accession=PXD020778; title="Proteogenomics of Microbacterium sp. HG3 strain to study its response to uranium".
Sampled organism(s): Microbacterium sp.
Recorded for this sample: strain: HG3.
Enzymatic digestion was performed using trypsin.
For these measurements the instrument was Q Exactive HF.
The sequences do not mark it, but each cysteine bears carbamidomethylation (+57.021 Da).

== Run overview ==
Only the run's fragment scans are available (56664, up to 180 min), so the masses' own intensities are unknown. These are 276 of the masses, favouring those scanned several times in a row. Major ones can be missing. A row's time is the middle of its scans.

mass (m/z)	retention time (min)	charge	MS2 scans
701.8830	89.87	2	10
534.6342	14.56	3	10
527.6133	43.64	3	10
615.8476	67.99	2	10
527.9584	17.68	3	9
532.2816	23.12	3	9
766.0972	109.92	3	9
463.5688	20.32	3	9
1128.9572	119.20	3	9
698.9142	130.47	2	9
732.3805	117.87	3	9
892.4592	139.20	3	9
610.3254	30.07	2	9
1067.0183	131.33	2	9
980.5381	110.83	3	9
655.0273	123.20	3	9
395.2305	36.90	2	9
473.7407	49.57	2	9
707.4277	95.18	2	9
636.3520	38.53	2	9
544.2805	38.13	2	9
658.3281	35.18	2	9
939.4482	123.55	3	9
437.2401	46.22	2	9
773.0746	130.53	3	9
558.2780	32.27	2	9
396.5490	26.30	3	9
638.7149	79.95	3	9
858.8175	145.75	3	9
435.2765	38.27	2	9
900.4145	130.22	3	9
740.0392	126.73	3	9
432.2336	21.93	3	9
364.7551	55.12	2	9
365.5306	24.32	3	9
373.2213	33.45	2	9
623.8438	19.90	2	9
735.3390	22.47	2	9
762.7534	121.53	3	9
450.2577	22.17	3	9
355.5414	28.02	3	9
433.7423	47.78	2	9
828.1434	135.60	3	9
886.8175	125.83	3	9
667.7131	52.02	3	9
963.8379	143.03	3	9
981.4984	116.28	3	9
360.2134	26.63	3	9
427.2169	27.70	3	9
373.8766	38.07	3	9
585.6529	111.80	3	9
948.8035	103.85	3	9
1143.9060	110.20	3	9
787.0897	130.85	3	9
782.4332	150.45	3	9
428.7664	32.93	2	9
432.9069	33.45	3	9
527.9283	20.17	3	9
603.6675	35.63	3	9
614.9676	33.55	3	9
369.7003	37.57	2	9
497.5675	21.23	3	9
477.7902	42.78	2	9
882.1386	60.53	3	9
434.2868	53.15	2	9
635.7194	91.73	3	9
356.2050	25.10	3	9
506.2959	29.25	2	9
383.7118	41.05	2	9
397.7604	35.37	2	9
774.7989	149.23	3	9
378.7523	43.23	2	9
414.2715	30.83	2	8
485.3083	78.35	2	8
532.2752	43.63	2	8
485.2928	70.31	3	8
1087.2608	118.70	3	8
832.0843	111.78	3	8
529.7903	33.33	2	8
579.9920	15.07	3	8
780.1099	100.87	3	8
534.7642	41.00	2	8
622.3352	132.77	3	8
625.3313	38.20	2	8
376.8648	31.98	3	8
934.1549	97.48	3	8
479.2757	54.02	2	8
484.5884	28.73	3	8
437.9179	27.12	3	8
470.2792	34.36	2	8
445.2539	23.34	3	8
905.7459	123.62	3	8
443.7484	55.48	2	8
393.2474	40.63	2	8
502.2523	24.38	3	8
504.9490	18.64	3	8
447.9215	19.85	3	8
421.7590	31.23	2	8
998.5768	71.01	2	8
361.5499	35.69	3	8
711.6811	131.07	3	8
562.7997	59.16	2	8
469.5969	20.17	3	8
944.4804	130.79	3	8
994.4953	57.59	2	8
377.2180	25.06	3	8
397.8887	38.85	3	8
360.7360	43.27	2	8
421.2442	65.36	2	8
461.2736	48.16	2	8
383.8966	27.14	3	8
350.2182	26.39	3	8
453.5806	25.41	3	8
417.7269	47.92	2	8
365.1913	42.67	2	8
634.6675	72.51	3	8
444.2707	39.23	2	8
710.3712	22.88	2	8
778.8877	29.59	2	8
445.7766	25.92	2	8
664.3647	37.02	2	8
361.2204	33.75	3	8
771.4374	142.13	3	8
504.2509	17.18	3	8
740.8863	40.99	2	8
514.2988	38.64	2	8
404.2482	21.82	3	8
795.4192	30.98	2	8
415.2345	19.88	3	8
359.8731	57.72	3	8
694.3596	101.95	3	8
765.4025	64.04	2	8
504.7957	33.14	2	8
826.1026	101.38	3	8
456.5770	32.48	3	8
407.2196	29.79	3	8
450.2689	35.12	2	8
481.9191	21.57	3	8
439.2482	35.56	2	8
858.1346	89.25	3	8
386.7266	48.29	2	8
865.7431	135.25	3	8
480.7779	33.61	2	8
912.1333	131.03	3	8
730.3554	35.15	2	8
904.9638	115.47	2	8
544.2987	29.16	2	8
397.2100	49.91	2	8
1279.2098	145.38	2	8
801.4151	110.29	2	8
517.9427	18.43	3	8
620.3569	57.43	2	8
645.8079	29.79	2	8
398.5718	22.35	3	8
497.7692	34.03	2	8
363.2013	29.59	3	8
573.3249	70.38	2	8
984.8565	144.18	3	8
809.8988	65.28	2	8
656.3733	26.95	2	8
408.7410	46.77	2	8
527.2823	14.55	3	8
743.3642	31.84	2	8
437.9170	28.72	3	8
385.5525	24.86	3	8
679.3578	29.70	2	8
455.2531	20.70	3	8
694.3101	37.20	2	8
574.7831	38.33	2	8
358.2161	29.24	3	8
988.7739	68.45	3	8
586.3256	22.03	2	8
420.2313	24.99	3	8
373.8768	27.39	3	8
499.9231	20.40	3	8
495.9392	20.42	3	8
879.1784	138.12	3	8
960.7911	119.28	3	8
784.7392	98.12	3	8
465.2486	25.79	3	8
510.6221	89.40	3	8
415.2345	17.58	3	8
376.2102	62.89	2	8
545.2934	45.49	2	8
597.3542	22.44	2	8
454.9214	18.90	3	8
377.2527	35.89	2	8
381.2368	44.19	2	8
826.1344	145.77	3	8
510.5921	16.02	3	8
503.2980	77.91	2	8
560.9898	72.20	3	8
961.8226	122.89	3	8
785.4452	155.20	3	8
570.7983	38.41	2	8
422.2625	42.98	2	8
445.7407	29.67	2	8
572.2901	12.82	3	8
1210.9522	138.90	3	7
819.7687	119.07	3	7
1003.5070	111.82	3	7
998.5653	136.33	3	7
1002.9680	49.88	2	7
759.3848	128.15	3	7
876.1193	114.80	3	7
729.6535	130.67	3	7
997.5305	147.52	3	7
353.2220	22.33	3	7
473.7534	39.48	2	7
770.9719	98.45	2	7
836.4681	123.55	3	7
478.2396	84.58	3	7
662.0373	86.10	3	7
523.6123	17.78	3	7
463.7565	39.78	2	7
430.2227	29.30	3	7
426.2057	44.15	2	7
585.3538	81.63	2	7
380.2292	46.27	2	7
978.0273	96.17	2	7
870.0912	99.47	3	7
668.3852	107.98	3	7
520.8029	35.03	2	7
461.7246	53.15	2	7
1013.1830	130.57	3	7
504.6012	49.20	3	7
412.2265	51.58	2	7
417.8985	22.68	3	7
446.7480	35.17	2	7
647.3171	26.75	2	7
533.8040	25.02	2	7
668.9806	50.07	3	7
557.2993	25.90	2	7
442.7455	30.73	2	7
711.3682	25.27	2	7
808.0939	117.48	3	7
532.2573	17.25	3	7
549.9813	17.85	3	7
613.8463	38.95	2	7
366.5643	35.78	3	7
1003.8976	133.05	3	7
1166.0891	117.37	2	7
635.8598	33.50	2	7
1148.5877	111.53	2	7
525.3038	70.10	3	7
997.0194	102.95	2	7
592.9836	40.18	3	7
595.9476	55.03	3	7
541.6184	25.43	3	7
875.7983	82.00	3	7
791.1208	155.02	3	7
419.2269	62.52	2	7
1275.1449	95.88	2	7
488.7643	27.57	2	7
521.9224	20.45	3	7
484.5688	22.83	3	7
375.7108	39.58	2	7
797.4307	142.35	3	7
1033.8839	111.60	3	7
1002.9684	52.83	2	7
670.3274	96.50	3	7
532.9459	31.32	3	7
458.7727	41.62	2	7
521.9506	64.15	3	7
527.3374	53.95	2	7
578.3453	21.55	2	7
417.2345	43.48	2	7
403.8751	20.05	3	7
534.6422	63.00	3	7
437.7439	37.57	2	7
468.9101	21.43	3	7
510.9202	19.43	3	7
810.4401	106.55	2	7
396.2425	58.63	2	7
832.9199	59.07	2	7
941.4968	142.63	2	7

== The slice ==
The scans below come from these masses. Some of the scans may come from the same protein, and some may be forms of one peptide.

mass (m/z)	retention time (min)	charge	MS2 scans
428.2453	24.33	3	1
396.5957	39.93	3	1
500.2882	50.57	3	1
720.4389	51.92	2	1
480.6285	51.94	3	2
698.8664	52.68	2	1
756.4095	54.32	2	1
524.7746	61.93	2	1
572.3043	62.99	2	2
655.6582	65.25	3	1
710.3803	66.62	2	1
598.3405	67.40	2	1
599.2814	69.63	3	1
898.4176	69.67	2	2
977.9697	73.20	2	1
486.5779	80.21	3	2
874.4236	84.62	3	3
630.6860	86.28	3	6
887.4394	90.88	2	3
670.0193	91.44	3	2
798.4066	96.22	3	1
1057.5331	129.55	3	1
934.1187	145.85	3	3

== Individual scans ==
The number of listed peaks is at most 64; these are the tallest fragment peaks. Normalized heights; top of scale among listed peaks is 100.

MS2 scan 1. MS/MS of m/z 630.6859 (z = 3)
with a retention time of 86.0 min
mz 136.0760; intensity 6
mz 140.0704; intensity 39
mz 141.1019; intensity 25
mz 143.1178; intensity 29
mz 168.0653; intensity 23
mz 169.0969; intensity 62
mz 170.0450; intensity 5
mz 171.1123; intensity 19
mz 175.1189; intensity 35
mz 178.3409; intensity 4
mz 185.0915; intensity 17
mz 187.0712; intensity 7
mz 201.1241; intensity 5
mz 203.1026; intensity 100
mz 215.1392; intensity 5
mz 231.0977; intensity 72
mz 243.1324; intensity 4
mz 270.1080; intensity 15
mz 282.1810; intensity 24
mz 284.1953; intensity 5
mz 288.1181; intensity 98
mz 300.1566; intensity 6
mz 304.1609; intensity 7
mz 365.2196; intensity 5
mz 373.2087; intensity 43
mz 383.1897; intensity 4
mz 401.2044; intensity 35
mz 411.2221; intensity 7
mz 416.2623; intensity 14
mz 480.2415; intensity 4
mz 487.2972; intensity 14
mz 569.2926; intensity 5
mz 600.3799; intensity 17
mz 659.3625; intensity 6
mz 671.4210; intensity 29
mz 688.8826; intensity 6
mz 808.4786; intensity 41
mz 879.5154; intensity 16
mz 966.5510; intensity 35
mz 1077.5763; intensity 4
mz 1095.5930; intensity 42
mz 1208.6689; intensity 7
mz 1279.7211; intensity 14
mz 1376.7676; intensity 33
Peptide matches:
1) TEGIIPAIESAHALAGALR (0.99)
Marked peaks:
203.10	a2
288.12	b3
231.10	b2
169.10	PA internal
373.21	a4
1095.59	y11
808.48	y8
966.55	y10
401.20	b4
175.12	y1
1376.77	y14
671.42	y7
143.12	GI-CO internal
141.10	PA-CO internal
282.18	IPA internal
171.11	GI internal
600.38	y6
879.52	y9
270.11	b3-H2O
416.26	y4
487.30	y5
1279.72	y13
1208.67	y12
411.22	PAIE internal
187.07	EG internal
300.16	EGI internal
688.88	y14²⁺
569.29	PAIESA internal
284.20	GII internal
215.14	IE-CO internal
1077.58	y11-H2O
243.13	IE internal
383.19	b4-H2O

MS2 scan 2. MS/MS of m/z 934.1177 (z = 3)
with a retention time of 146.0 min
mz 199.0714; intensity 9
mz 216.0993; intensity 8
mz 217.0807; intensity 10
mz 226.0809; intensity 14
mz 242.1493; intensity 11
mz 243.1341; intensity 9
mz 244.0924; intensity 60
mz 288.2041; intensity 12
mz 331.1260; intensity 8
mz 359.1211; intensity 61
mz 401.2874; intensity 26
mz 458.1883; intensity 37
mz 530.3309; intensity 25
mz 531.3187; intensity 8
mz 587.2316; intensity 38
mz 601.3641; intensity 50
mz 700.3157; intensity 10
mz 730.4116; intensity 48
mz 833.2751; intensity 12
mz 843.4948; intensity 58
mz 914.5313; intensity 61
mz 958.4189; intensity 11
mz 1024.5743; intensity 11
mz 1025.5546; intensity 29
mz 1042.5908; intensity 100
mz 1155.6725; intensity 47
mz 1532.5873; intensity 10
Peptide matches:
1) NEDVEIEEDESENLIQALEAELLR (0.99)
Marked peaks:
1042.59	y9
359.12	b3
914.53	y8
244.09	b2
843.49	y7
601.36	y5
730.41	y6
1155.67	y10
587.23	b5
458.19	b4
1025.55	y9-NH3
401.29	y3
530.33	y4
226.08	b2-H2O
288.20	y2
242.15	IQ internal
1024.57	y9-H2O
217.08	ES internal
700.32	b6
1532.59	b13
243.13	EI internal
199.07	ES-H2O internal
331.13	a3
216.10	a2

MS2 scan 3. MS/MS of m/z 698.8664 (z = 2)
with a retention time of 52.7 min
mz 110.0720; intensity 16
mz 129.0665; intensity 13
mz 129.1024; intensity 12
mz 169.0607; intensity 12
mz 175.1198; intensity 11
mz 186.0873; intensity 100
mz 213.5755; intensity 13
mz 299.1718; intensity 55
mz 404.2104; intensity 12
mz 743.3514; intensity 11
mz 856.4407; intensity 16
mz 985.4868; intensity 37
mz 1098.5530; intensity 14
Peptide matches:
1) GQLIEIMAHEAGK (0.99)
Marked peaks:
186.09	b2
299.17	b3
985.49	y9
856.44	y8
110.07	imm H
1098.55	y10
129.07	AG internal
169.06	b2-NH3
404.21	y4
129.10	y1-H2O
743.35	y7

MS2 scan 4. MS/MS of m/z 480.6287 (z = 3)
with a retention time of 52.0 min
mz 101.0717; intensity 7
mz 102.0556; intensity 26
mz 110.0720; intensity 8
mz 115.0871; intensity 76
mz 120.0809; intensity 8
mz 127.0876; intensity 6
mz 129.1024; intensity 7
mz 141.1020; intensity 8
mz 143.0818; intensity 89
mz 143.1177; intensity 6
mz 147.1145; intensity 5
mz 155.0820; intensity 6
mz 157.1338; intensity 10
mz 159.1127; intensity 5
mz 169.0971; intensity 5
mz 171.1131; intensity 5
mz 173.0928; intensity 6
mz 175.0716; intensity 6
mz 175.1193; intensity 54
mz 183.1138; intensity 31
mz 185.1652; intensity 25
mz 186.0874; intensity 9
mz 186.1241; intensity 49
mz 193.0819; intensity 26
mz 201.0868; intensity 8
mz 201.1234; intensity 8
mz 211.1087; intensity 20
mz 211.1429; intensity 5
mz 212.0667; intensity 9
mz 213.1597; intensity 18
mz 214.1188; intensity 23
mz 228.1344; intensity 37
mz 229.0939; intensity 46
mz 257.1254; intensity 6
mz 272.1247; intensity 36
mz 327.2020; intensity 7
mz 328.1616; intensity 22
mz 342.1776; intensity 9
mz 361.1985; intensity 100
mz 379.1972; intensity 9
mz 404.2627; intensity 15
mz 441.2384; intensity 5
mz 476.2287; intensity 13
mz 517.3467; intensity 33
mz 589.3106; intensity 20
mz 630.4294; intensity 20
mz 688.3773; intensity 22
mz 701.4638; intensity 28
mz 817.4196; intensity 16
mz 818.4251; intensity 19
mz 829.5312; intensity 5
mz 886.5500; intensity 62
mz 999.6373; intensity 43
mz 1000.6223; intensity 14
Peptide matches:
1) INNVLGQALLTKR (0.99)
Marked peaks:
886.55	y8
175.12	y1
999.64	y9
228.13	b2
517.35	y4
701.46	y6
328.16	NNV internal
630.43	y5
211.11	b2-NH3
404.26	y3
342.18	b3
101.07	imm Q
327.20	NVL internal
257.13	GQA internal
829.53	y7
Probably co-isolated: AAEVLDWR, 2+, precursor 480.25. Ions: b2 143.08, b3 272.12, y2 361.20, y3 476.23, y4 589.31, y5 688.38, y6 817.42

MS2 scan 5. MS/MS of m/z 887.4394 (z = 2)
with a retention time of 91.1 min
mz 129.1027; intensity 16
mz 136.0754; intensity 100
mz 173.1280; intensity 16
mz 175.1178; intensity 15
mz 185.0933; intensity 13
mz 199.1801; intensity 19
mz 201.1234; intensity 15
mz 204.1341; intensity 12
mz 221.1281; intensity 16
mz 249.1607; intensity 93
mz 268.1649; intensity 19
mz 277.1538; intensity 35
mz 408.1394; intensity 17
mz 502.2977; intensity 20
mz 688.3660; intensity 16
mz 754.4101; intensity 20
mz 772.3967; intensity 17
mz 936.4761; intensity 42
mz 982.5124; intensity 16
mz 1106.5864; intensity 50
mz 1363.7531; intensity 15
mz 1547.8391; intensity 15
Peptide matches:
1) IYEDFGLFTADAQVGK (0.90)
Marked peaks:
136.08	imm Y
249.16	a2
1106.59	y11
936.48	y9
277.15	b2
502.30	y5
408.14	YED internal
129.10	y1-H2O
688.37	y7
204.13	y2

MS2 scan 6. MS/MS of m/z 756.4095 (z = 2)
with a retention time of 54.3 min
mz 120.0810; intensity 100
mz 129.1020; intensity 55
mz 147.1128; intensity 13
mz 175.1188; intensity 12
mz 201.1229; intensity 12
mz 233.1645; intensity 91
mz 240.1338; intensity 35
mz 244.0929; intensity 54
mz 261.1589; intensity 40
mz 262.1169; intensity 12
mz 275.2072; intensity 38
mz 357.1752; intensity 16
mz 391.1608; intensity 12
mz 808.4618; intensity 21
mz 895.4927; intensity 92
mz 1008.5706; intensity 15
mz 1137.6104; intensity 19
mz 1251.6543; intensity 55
Peptide matches:
1) LFNELSGYAIEKK (0.99)
Marked peaks:
120.08	imm F
895.49	y8
233.16	a2
129.10	y1-H2O
1251.65	y11
244.09	NE internal
261.16	b2
275.21	y2
808.46	y7
1137.61	y10
357.18	NEL internal
1008.57	y9
147.11	y1
391.16	FNE internal
201.12	LS internal
262.12	FN internal

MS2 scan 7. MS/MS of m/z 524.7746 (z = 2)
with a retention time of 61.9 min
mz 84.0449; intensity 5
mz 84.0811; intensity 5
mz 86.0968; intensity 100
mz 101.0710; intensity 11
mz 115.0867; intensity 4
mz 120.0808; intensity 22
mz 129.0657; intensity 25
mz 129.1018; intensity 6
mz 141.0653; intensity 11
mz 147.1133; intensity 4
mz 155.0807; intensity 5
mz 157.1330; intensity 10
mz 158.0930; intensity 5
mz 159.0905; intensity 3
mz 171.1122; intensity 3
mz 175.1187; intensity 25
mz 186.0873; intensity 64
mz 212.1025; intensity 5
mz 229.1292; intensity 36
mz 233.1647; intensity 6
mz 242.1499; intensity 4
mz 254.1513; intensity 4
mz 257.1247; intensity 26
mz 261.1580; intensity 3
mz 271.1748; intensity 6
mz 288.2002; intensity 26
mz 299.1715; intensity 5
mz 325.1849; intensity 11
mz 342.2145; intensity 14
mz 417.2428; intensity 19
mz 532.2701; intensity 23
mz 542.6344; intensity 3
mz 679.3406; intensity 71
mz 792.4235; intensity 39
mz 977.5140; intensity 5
Peptide matches:
1) AGGALFDELR (0.99)
Marked peaks:
86.10	imm L/I
679.34	y5
186.09	b3
792.42	y6
229.13	a4
288.20	y2
257.12	b4
175.12	y1
129.07	b2
532.27	y4
120.08	imm F
417.24	y3
101.07	a2
233.16	LF-CO internal
271.17	y2-NH3
158.09	a3
84.04	imm E-H2O
299.17	GGAL internal
977.51	y9
242.15	GAL internal
261.16	LF internal

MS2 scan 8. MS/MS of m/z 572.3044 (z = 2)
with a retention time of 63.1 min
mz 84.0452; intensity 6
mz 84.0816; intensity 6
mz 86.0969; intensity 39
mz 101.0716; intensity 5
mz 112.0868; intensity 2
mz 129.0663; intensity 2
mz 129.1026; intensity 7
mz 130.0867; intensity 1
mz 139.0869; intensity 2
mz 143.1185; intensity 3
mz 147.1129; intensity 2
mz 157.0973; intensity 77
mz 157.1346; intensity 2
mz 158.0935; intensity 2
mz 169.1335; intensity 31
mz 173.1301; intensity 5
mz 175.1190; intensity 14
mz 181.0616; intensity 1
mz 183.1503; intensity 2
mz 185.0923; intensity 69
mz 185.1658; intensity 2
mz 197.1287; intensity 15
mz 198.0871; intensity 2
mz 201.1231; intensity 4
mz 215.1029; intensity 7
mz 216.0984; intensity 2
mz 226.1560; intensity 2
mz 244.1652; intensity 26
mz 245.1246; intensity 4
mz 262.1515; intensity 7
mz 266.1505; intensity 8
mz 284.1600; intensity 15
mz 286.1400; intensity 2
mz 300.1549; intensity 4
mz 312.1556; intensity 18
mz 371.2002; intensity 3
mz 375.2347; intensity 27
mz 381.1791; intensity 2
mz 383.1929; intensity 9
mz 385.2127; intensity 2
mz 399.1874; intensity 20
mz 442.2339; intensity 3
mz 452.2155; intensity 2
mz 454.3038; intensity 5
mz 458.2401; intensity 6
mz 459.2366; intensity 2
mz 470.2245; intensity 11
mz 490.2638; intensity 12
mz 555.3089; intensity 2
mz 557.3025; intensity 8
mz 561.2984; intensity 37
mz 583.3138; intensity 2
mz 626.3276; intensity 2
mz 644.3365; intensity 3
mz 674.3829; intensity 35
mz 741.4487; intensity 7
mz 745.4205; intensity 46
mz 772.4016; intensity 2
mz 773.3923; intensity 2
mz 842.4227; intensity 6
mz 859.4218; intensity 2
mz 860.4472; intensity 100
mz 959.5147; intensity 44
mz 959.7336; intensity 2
Peptide matches:
1) SPVDALADISR (0.99)
Marked peaks:
860.45	y8
157.10	a2
185.09	b2
745.42	y7
959.51	y9
86.10	imm L/I
561.30	y5
674.38	y6
169.13	PV-CO internal
375.23	y3
399.19	b4
312.16	PVD internal
284.16	b3
197.13	PV internal
175.12	y1
490.26	y4
470.22	b5
383.19	PVDA internal
266.15	b3-H2O
215.10	VD internal
262.15	y2
173.13	IS-CO internal
201.12	IS internal
300.15	DAL internal
245.12	y2-NH3
286.14	VDA internal
381.18	b4-H2O
452.22	b5-H2O
158.09	y1-NH3
583.31	b6
112.09	imm R-NH3
Probably co-isolated: RVDSVSQSLSSLPIPK, 3+, precursor 571.66. Ions: y1 147.11, y2 244.17, y4 454.30, b5 557.30, b6 644.34, y7 741.45, b8 859.42

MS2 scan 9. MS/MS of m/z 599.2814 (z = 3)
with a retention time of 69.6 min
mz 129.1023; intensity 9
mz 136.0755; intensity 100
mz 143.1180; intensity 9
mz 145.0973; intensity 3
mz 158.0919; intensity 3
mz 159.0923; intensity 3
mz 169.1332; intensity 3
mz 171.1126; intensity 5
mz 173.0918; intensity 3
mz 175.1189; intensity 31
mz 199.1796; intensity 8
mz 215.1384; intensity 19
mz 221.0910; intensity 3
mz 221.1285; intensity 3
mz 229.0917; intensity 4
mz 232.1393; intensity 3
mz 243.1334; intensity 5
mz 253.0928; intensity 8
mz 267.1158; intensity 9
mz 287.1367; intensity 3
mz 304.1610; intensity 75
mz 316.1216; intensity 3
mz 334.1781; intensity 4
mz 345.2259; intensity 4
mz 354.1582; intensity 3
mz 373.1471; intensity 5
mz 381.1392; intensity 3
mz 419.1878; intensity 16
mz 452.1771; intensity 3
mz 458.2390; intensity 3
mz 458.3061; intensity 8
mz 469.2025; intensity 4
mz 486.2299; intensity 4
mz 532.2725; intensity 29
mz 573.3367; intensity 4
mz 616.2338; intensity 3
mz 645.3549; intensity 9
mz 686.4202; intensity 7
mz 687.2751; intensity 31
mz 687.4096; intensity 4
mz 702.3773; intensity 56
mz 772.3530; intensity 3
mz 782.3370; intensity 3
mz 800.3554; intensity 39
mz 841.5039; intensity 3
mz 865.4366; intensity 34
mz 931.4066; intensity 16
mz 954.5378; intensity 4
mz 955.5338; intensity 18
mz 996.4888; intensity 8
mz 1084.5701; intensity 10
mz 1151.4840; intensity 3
Peptide matches:
1) FSHDEAIMYGIIDER (0.99)
Marked peaks:
136.08	imm Y
304.16	y2
702.38	y6
800.36	b7
865.44	y7
175.12	y1
687.28	b6
532.27	y4
419.19	y3
645.35	y5
143.12	GI-CO internal
996.49	y8
253.09	HD internal
171.11	GI internal
334.18	YGI internal
221.09	YG internal
616.23	b5
287.14	y2-NH3
158.09	y1-NH3
1151.48	b10
354.16	b3-H2O

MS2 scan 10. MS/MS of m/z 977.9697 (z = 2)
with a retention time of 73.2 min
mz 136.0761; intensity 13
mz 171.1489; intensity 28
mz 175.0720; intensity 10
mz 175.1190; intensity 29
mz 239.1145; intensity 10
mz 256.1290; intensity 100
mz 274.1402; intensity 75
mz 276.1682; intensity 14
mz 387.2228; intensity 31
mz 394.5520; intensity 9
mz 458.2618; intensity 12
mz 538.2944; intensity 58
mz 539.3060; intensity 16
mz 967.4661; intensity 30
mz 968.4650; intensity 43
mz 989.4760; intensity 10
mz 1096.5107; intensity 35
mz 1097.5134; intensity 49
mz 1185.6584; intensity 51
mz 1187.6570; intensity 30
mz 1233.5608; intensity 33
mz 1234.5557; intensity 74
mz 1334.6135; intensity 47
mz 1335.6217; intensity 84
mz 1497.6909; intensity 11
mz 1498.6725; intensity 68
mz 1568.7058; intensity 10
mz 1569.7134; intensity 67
Peptide matches:
1) SSVLAYTHEWQDYVTR (0.99)
Marked peaks:
256.13	b3-H2O
274.14	b3
538.29	y4
1334.61	y10
1096.51	y8
1233.56	y9
387.22	b4
967.47	y7
175.12	y1
276.17	y2
136.08	imm Y
458.26	b5
1497.69	y11
1568.71	y12
175.07	b2
239.11	TH internal

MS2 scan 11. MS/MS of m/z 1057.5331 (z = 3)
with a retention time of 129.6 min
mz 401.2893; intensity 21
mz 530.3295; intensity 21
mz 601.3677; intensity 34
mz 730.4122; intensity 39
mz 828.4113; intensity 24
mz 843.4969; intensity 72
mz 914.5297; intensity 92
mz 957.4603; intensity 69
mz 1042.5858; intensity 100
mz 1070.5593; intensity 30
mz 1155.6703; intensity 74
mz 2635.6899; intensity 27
Compared with scan 2, the neutral mass is about 370.25 Da heavier. Recurring here: that scan's y3, y4, y5, y6, y7, y8, y9 and y10. Moved by the same mass: scan 2's b5 to 957.46 (b8 here), b6 to 1070.56 (b9 here).
Peptide matches:
1) LTRNEDVEIEEDESENLIQALEAELLR (0.90)
Marked peaks:
1042.59	y9
914.53	y8
1155.67	y10
843.50	y7
957.46	b8
730.41	y6
601.37	y5
1070.56	b9
828.41	b7
401.29	y3
530.33	y4

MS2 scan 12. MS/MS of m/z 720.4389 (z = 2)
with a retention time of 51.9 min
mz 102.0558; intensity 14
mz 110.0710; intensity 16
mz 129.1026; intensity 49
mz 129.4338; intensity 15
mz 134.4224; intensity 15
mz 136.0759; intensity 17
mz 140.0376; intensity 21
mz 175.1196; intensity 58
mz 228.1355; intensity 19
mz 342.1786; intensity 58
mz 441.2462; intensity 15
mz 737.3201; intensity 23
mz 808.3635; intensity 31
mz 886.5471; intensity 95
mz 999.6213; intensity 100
The same neutral mass as scan 4, in a different charge state and at about the same time. Recurring here: scan 4's b2, b3, y1, y8 and y9.
Peptide matches:
1) INNVLGQALLTKR (0.90)
Marked peaks:
999.62	y9
886.55	y8
342.18	b3
175.12	y1
228.14	b2
441.25	b4

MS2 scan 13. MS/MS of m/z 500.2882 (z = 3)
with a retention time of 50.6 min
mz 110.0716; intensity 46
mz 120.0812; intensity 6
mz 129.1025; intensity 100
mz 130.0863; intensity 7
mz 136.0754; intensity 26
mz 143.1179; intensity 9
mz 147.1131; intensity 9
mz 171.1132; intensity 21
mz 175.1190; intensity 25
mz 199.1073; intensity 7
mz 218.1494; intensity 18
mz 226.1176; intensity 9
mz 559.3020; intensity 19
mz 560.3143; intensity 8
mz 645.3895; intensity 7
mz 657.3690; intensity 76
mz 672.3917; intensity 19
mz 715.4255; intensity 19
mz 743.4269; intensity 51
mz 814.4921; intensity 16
Peptide matches:
1) RIMTGLAVPTNIGR (0.90)
Marked peaks:
657.37	y6
743.43	b7
175.12	y1
715.43	a7
559.30	b5
672.39	b6
560.31	y5

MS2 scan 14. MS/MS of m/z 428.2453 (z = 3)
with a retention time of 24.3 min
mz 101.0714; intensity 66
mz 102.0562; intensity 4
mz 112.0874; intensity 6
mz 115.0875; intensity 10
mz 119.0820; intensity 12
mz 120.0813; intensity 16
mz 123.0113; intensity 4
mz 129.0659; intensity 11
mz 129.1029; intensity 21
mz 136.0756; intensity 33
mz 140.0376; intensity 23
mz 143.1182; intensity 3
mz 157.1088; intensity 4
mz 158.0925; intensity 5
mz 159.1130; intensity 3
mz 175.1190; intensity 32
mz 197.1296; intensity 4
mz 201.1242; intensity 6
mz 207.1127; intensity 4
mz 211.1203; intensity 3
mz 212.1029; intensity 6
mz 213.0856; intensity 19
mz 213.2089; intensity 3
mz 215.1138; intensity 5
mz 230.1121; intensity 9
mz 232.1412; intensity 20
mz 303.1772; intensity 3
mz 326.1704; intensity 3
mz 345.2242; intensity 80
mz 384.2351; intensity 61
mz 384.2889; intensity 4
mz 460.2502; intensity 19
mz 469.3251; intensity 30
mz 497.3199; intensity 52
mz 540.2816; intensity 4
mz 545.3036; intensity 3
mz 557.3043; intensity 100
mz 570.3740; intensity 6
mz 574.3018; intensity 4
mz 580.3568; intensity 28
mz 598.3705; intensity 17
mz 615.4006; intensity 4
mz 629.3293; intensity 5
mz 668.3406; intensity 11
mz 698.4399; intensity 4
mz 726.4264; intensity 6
Peptide matches:
1) RAVGLTQPDIGR (0.50)
2) RAVGITQPDIGR (0.50)
Marked peaks under the best match:
557.30	y5
345.22	y3
101.07	imm Q
384.24	b4
497.32	b5
175.12	y1
469.33	a5
580.36	b6-H2O
232.14	y2
460.25	y4
213.09	PD internal
598.37	b6
668.34	y6-NH3
230.11	TQ internal
726.43	b7
112.09	imm R-NH3
212.10	TQ-H2O internal
570.37	a6
158.09	y1-NH3
215.11	y2-NH3
540.28	y5-NH3
157.11	y1-H2O
326.17	PDI internal
211.12	b2-NH3

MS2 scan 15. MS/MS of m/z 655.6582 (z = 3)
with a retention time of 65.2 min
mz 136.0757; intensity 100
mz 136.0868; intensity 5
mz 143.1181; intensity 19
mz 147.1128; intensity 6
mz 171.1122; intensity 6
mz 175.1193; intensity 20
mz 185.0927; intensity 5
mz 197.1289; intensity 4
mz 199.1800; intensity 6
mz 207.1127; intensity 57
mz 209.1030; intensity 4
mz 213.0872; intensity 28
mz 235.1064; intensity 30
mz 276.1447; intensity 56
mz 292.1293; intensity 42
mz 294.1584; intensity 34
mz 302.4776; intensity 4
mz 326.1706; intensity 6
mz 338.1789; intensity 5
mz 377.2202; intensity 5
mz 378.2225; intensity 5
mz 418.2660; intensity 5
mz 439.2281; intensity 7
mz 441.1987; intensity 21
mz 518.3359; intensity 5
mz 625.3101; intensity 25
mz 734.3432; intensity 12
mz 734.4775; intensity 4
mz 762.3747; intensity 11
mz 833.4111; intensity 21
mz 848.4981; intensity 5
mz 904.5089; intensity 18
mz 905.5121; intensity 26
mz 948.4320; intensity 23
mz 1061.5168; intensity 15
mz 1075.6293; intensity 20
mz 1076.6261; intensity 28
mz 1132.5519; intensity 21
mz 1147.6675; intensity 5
Peptide matches:
1) GVHPDLDVALDAHWTYR (0.99)
Marked peaks:
136.08	imm Y
276.14	b3-H2O
294.16	b3
213.09	PD internal
625.31	y4
948.43	y7
833.41	b8
441.20	PDLD internal
1132.55	b11
175.12	y1
143.12	VA-CO internal
1061.52	y8
734.34	b7
762.37	y5
439.23	y3
326.17	PDL internal
171.11	VA internal
185.09	PD-CO internal
338.18	y2
209.10	AH internal

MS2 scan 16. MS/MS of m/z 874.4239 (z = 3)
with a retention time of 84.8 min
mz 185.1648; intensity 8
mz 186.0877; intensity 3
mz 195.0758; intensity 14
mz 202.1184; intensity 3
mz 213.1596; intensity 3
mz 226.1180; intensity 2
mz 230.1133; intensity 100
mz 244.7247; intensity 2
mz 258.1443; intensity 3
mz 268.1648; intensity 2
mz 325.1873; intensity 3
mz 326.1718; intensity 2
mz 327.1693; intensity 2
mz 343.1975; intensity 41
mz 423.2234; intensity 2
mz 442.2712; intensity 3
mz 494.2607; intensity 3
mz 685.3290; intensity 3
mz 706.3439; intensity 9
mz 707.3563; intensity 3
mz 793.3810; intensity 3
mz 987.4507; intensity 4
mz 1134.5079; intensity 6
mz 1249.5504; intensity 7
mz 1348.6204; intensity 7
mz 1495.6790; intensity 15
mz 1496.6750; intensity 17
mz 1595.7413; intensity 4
Peptide matches:
1) TQLVSGDTGPAVFVDFGHSPDAFEK (0.99)
Marked peaks:
230.11	b2
343.20	b3
1496.68	y13 13C
1495.68	y13
706.34	y6
185.16	LV-CO internal
1348.62	y12
1249.55	y11
1134.51	y10
987.45	y9
258.14	y2-H2O
325.19	b3-H2O
494.26	y4
213.16	LV internal
793.38	y7
202.12	a2
442.27	b4
326.17	b3-NH3
226.12	GPA internal
268.16	PAV internal
423.22	y3

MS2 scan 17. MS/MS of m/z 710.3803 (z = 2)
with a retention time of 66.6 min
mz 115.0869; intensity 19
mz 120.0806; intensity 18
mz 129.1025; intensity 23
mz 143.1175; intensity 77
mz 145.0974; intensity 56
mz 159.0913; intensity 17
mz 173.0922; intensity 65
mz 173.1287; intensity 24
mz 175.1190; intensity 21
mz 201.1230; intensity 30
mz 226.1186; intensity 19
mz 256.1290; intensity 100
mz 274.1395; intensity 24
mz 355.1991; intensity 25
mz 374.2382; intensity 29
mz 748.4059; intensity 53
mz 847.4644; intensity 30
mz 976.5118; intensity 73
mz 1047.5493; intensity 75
Peptide matches:
1) TATVAEVATAMGVAK (0.99)
Marked peaks:
256.13	b3-H2O
1047.55	y11
976.51	y10
173.09	b2
145.10	a2
748.41	y8
201.12	y2-NH3
847.46	y9
374.24	y4
355.20	b4-H2O
274.14	b3
129.10	y1-H2O

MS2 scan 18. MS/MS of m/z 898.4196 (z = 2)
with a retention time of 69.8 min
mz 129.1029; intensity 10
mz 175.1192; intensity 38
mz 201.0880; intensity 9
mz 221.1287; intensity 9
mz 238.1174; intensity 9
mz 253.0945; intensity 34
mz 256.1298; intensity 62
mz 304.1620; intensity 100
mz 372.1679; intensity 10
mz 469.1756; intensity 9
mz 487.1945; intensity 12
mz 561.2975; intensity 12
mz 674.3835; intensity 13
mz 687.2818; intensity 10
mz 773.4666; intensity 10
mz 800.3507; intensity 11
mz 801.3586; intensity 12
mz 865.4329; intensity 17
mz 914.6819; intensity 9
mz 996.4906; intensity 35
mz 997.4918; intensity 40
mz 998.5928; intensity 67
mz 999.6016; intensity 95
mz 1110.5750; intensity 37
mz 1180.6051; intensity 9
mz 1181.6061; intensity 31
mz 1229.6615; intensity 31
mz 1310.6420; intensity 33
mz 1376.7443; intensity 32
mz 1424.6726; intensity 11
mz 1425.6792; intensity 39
Same neutral mass as scan 9, at another charge and at about the same time. Recurring here: scan 9's b6, b7, y1, y2, y7 and y8.
Peptide matches:
1) FSHDEAIMYGIIDER (0.99)
Marked peaks:
304.16	y2
997.49	y8 13C
175.12	y1
996.49	y8
865.43	y7
487.19	b4
1424.67	y12
800.35	b7
372.17	b3
687.28	b6
1180.61	y10

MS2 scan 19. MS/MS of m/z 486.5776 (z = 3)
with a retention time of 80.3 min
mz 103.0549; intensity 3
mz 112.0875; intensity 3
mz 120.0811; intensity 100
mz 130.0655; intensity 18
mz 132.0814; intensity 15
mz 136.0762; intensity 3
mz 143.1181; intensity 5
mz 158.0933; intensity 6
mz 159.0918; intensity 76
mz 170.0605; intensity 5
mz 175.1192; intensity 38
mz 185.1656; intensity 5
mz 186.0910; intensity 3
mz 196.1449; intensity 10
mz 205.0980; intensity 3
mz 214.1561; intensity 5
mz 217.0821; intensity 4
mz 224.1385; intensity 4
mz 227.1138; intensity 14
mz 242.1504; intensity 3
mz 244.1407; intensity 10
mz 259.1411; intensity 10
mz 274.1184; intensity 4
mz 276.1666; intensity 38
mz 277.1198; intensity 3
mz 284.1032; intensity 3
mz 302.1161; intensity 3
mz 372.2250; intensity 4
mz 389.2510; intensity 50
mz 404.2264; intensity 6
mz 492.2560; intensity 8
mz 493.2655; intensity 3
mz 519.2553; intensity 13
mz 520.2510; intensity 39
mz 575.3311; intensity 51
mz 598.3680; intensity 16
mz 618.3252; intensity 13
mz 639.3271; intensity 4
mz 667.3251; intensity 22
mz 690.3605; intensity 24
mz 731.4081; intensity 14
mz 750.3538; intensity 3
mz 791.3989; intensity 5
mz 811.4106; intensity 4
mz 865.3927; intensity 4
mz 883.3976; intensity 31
Peptide matches:
1) SRFEFTDWLTR (0.99)
Marked peaks:
120.08	imm F
159.09	imm W
575.33	y4
389.25	y3
520.25	b4
175.12	y1
276.17	y2
883.40	b7
690.36	y5
667.33	b5
227.11	b2-NH3
244.14	b2
259.14	y2-NH3
492.26	a4
158.09	y1-NH3
791.40	y6
372.23	y3-NH3
274.12	DW-CO internal
865.39	b7-H2O
639.33	a5
217.08	TD internal
750.35	b6-H2O
277.12	FE internal
112.09	imm R-NH3
302.12	DW internal

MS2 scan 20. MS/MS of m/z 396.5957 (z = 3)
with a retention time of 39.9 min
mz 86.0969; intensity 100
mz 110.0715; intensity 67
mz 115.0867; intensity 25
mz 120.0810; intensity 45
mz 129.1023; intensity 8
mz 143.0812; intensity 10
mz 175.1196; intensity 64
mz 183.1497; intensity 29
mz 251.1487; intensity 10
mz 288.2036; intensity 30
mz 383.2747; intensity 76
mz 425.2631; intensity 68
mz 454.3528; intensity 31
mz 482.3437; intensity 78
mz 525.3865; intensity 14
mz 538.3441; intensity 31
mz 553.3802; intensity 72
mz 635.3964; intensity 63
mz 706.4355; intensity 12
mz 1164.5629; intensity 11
Peptide matches:
1) RLLVAPLHLR (0.99)
Marked peaks:
86.10	imm L/I
482.34	b4
383.27	b3
553.38	b5
425.26	y3
110.07	imm H
175.12	y1
635.40	y5
538.34	y4
288.20	y2
525.39	a5
706.44	y6
251.15	LH internal

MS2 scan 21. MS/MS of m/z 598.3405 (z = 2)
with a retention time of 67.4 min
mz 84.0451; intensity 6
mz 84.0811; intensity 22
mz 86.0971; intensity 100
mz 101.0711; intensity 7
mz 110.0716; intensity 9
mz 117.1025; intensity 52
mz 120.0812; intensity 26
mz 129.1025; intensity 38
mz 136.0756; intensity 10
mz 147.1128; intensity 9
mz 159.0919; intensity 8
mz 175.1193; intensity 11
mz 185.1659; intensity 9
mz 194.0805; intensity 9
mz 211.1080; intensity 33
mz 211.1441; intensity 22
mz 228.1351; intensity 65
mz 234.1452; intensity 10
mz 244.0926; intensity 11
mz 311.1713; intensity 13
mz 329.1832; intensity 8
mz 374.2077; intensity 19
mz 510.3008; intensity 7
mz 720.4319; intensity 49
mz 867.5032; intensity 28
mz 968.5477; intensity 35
Peptide matches:
1) VQTFPLYLSK (0.99)
Marked peaks:
86.10	imm L/I
228.14	b2
720.43	y6
129.10	y1-H2O
968.55	y8
211.11	b2-NH3
867.50	y7
120.08	imm F
211.14	PL internal
84.08	imm K-NH3
374.21	PLY internal
311.17	b3-H2O
136.08	imm Y
234.15	y2
147.11	y1
329.18	b3
101.07	imm Q
84.05	imm Q-NH3

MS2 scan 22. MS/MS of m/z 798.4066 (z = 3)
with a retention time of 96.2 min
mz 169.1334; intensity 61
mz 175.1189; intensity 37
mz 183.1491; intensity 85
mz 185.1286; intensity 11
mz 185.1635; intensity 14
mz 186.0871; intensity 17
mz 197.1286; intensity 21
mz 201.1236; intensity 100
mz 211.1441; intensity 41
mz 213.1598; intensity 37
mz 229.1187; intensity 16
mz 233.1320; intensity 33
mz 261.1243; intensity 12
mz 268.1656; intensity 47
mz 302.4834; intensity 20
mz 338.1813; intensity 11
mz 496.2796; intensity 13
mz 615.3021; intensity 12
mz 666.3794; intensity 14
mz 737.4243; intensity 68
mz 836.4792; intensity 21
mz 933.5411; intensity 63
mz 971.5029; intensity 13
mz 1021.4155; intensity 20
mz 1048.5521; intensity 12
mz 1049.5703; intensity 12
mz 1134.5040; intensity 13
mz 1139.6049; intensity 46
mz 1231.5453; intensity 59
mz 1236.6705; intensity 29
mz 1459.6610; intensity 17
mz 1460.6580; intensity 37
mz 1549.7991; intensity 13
Peptide matches:
1) DLPLYNRDDELDPVAAVTTFK via the M+1 peak (0.90)
Marked peaks:
201.12	a2
737.42	y7
933.54	y9
1231.55	b10
268.17	PVA internal
1460.66	b12 13C
836.48	y8
1459.66	b12
229.12	b2
666.38	y6
496.28	y4
1048.55	y10

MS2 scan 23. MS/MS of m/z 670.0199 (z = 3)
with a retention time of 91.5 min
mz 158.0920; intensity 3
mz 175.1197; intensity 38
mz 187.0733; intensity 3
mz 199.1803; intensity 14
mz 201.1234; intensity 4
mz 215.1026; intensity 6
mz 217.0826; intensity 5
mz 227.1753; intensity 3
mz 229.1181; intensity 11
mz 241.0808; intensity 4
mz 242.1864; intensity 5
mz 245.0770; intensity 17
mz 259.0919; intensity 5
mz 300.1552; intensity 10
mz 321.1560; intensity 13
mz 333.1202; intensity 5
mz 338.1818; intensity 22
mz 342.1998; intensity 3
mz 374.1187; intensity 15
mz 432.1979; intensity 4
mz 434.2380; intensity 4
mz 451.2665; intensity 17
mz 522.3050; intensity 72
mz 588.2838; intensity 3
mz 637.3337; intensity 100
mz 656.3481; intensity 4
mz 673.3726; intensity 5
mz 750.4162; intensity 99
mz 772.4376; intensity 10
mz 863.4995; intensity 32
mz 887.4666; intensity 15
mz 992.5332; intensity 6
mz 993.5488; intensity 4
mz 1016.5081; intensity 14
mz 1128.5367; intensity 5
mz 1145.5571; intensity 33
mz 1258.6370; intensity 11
Peptide matches:
1) IKVNSMVDEEIIDALYR (0.99)
Marked peaks:
637.33	y5
750.42	y6
522.31	y4
175.12	y1
1145.56	b10
863.50	y7
338.18	y2
451.27	y3
245.08	DE internal
887.47	b8
374.12	DEE internal
1016.51	b9
199.18	II-CO internal
321.16	y2-NH3
1258.64	b11
229.12	ID internal
300.16	IDA internal
772.44	b7
992.53	y8
215.10	VD internal
259.09	EE internal
242.19	b2
673.37	b6
217.08	DE-CO internal
333.12	NSM internal
1128.54	b10-NH3
201.12	ID-CO internal
656.35	b6-NH3
434.24	y3-NH3
241.08	EE-H2O internal
227.18	II internal
342.20	IID internal
187.07	DA internal
158.09	y1-NH3

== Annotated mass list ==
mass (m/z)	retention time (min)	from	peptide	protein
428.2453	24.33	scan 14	RAVGLTQPDIGR (I or L uncertain)	Mandelate racemase/muconate lactonizing enzyme family protein (A0ACD4B9G3)
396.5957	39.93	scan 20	RLLVAPLHLR	ppk
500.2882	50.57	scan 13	RIMTGLAVPTNIGR	ppk
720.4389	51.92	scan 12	INNVLGQALLTKR	trpB
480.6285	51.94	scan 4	INNVLGQALLTKR	trpB
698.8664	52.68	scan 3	GQLIEIMAHEAGK	-
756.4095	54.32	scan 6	LFNELSGYAIEKK	ppk
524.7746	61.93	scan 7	AGGALFDELR	glk
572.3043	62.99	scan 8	SPVDALADISR	ppk
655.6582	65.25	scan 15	GVHPDLDVALDAHWTYR	Mandelate racemase/muconate lactonizing enzyme family protein (A0ACD4B9G3)
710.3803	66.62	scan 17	TATVAEVATAMGVAK	-
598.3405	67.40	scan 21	VQTFPLYLSK	Mandelate racemase/muconate lactonizing enzyme family protein (A0ACD4B9G3)
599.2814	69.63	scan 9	FSHDEAIMYGIIDER	Fumarylacetoacetate hydrolase family protein (A0ACD4B1T4)
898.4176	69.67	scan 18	FSHDEAIMYGIIDER	Fumarylacetoacetate hydrolase family protein (A0ACD4B1T4)
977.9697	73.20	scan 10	SSVLAYTHEWQDYVTR	-
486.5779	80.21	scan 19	SRFEFTDWLTR	Mandelate racemase/muconate lactonizing enzyme family protein (A0ACD4B9G3)
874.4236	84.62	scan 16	TQLVSGDTGPAVFVDFGHSPDAFEK	-
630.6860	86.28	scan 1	TEGIIPAIESAHALAGALR	trpB
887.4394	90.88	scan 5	IYEDFGLFTADAQVGK	ppk
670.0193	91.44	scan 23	IKVNSMVDEEIIDALYR	ppk
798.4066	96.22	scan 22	DLPLYNRDDELDPVAAVTTFK via the M+1 peak	-
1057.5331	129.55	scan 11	LTRNEDVEIEEDESENLIQALEAELLR	ppk
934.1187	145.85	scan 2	NEDVEIEEDESENLIQALEAELLR	ppk

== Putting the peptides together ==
- Scans 1, 4 and 12: 2 peptides of Tryptophan synthase beta chain (trpB, A0AAJ5VEG7, Microbacterium maritypicum). These scans cover residues 91-103 and 345-363 of its 422 residues.
- Scans 2, 5, 6, 8, 11, 13, 20 and 23: 8 peptides of Polyphosphate kinase (ppk, A0AAJ5V9S4, Microbacterium maritypicum). These scans cover residues 87-111, 252-278, 495-510, 515-527, 530-539 and 563-579 of its 721 residues.
- Scans 14, 15, 19 and 21: 4 peptides of Mandelate racemase/muconate lactonizing enzyme family protein (NMQ05_06040, A0ACD4B9G3, Microbacterium maritypicum). These scans cover residues 6-15, 201-217 and 267-289 of its 386 residues.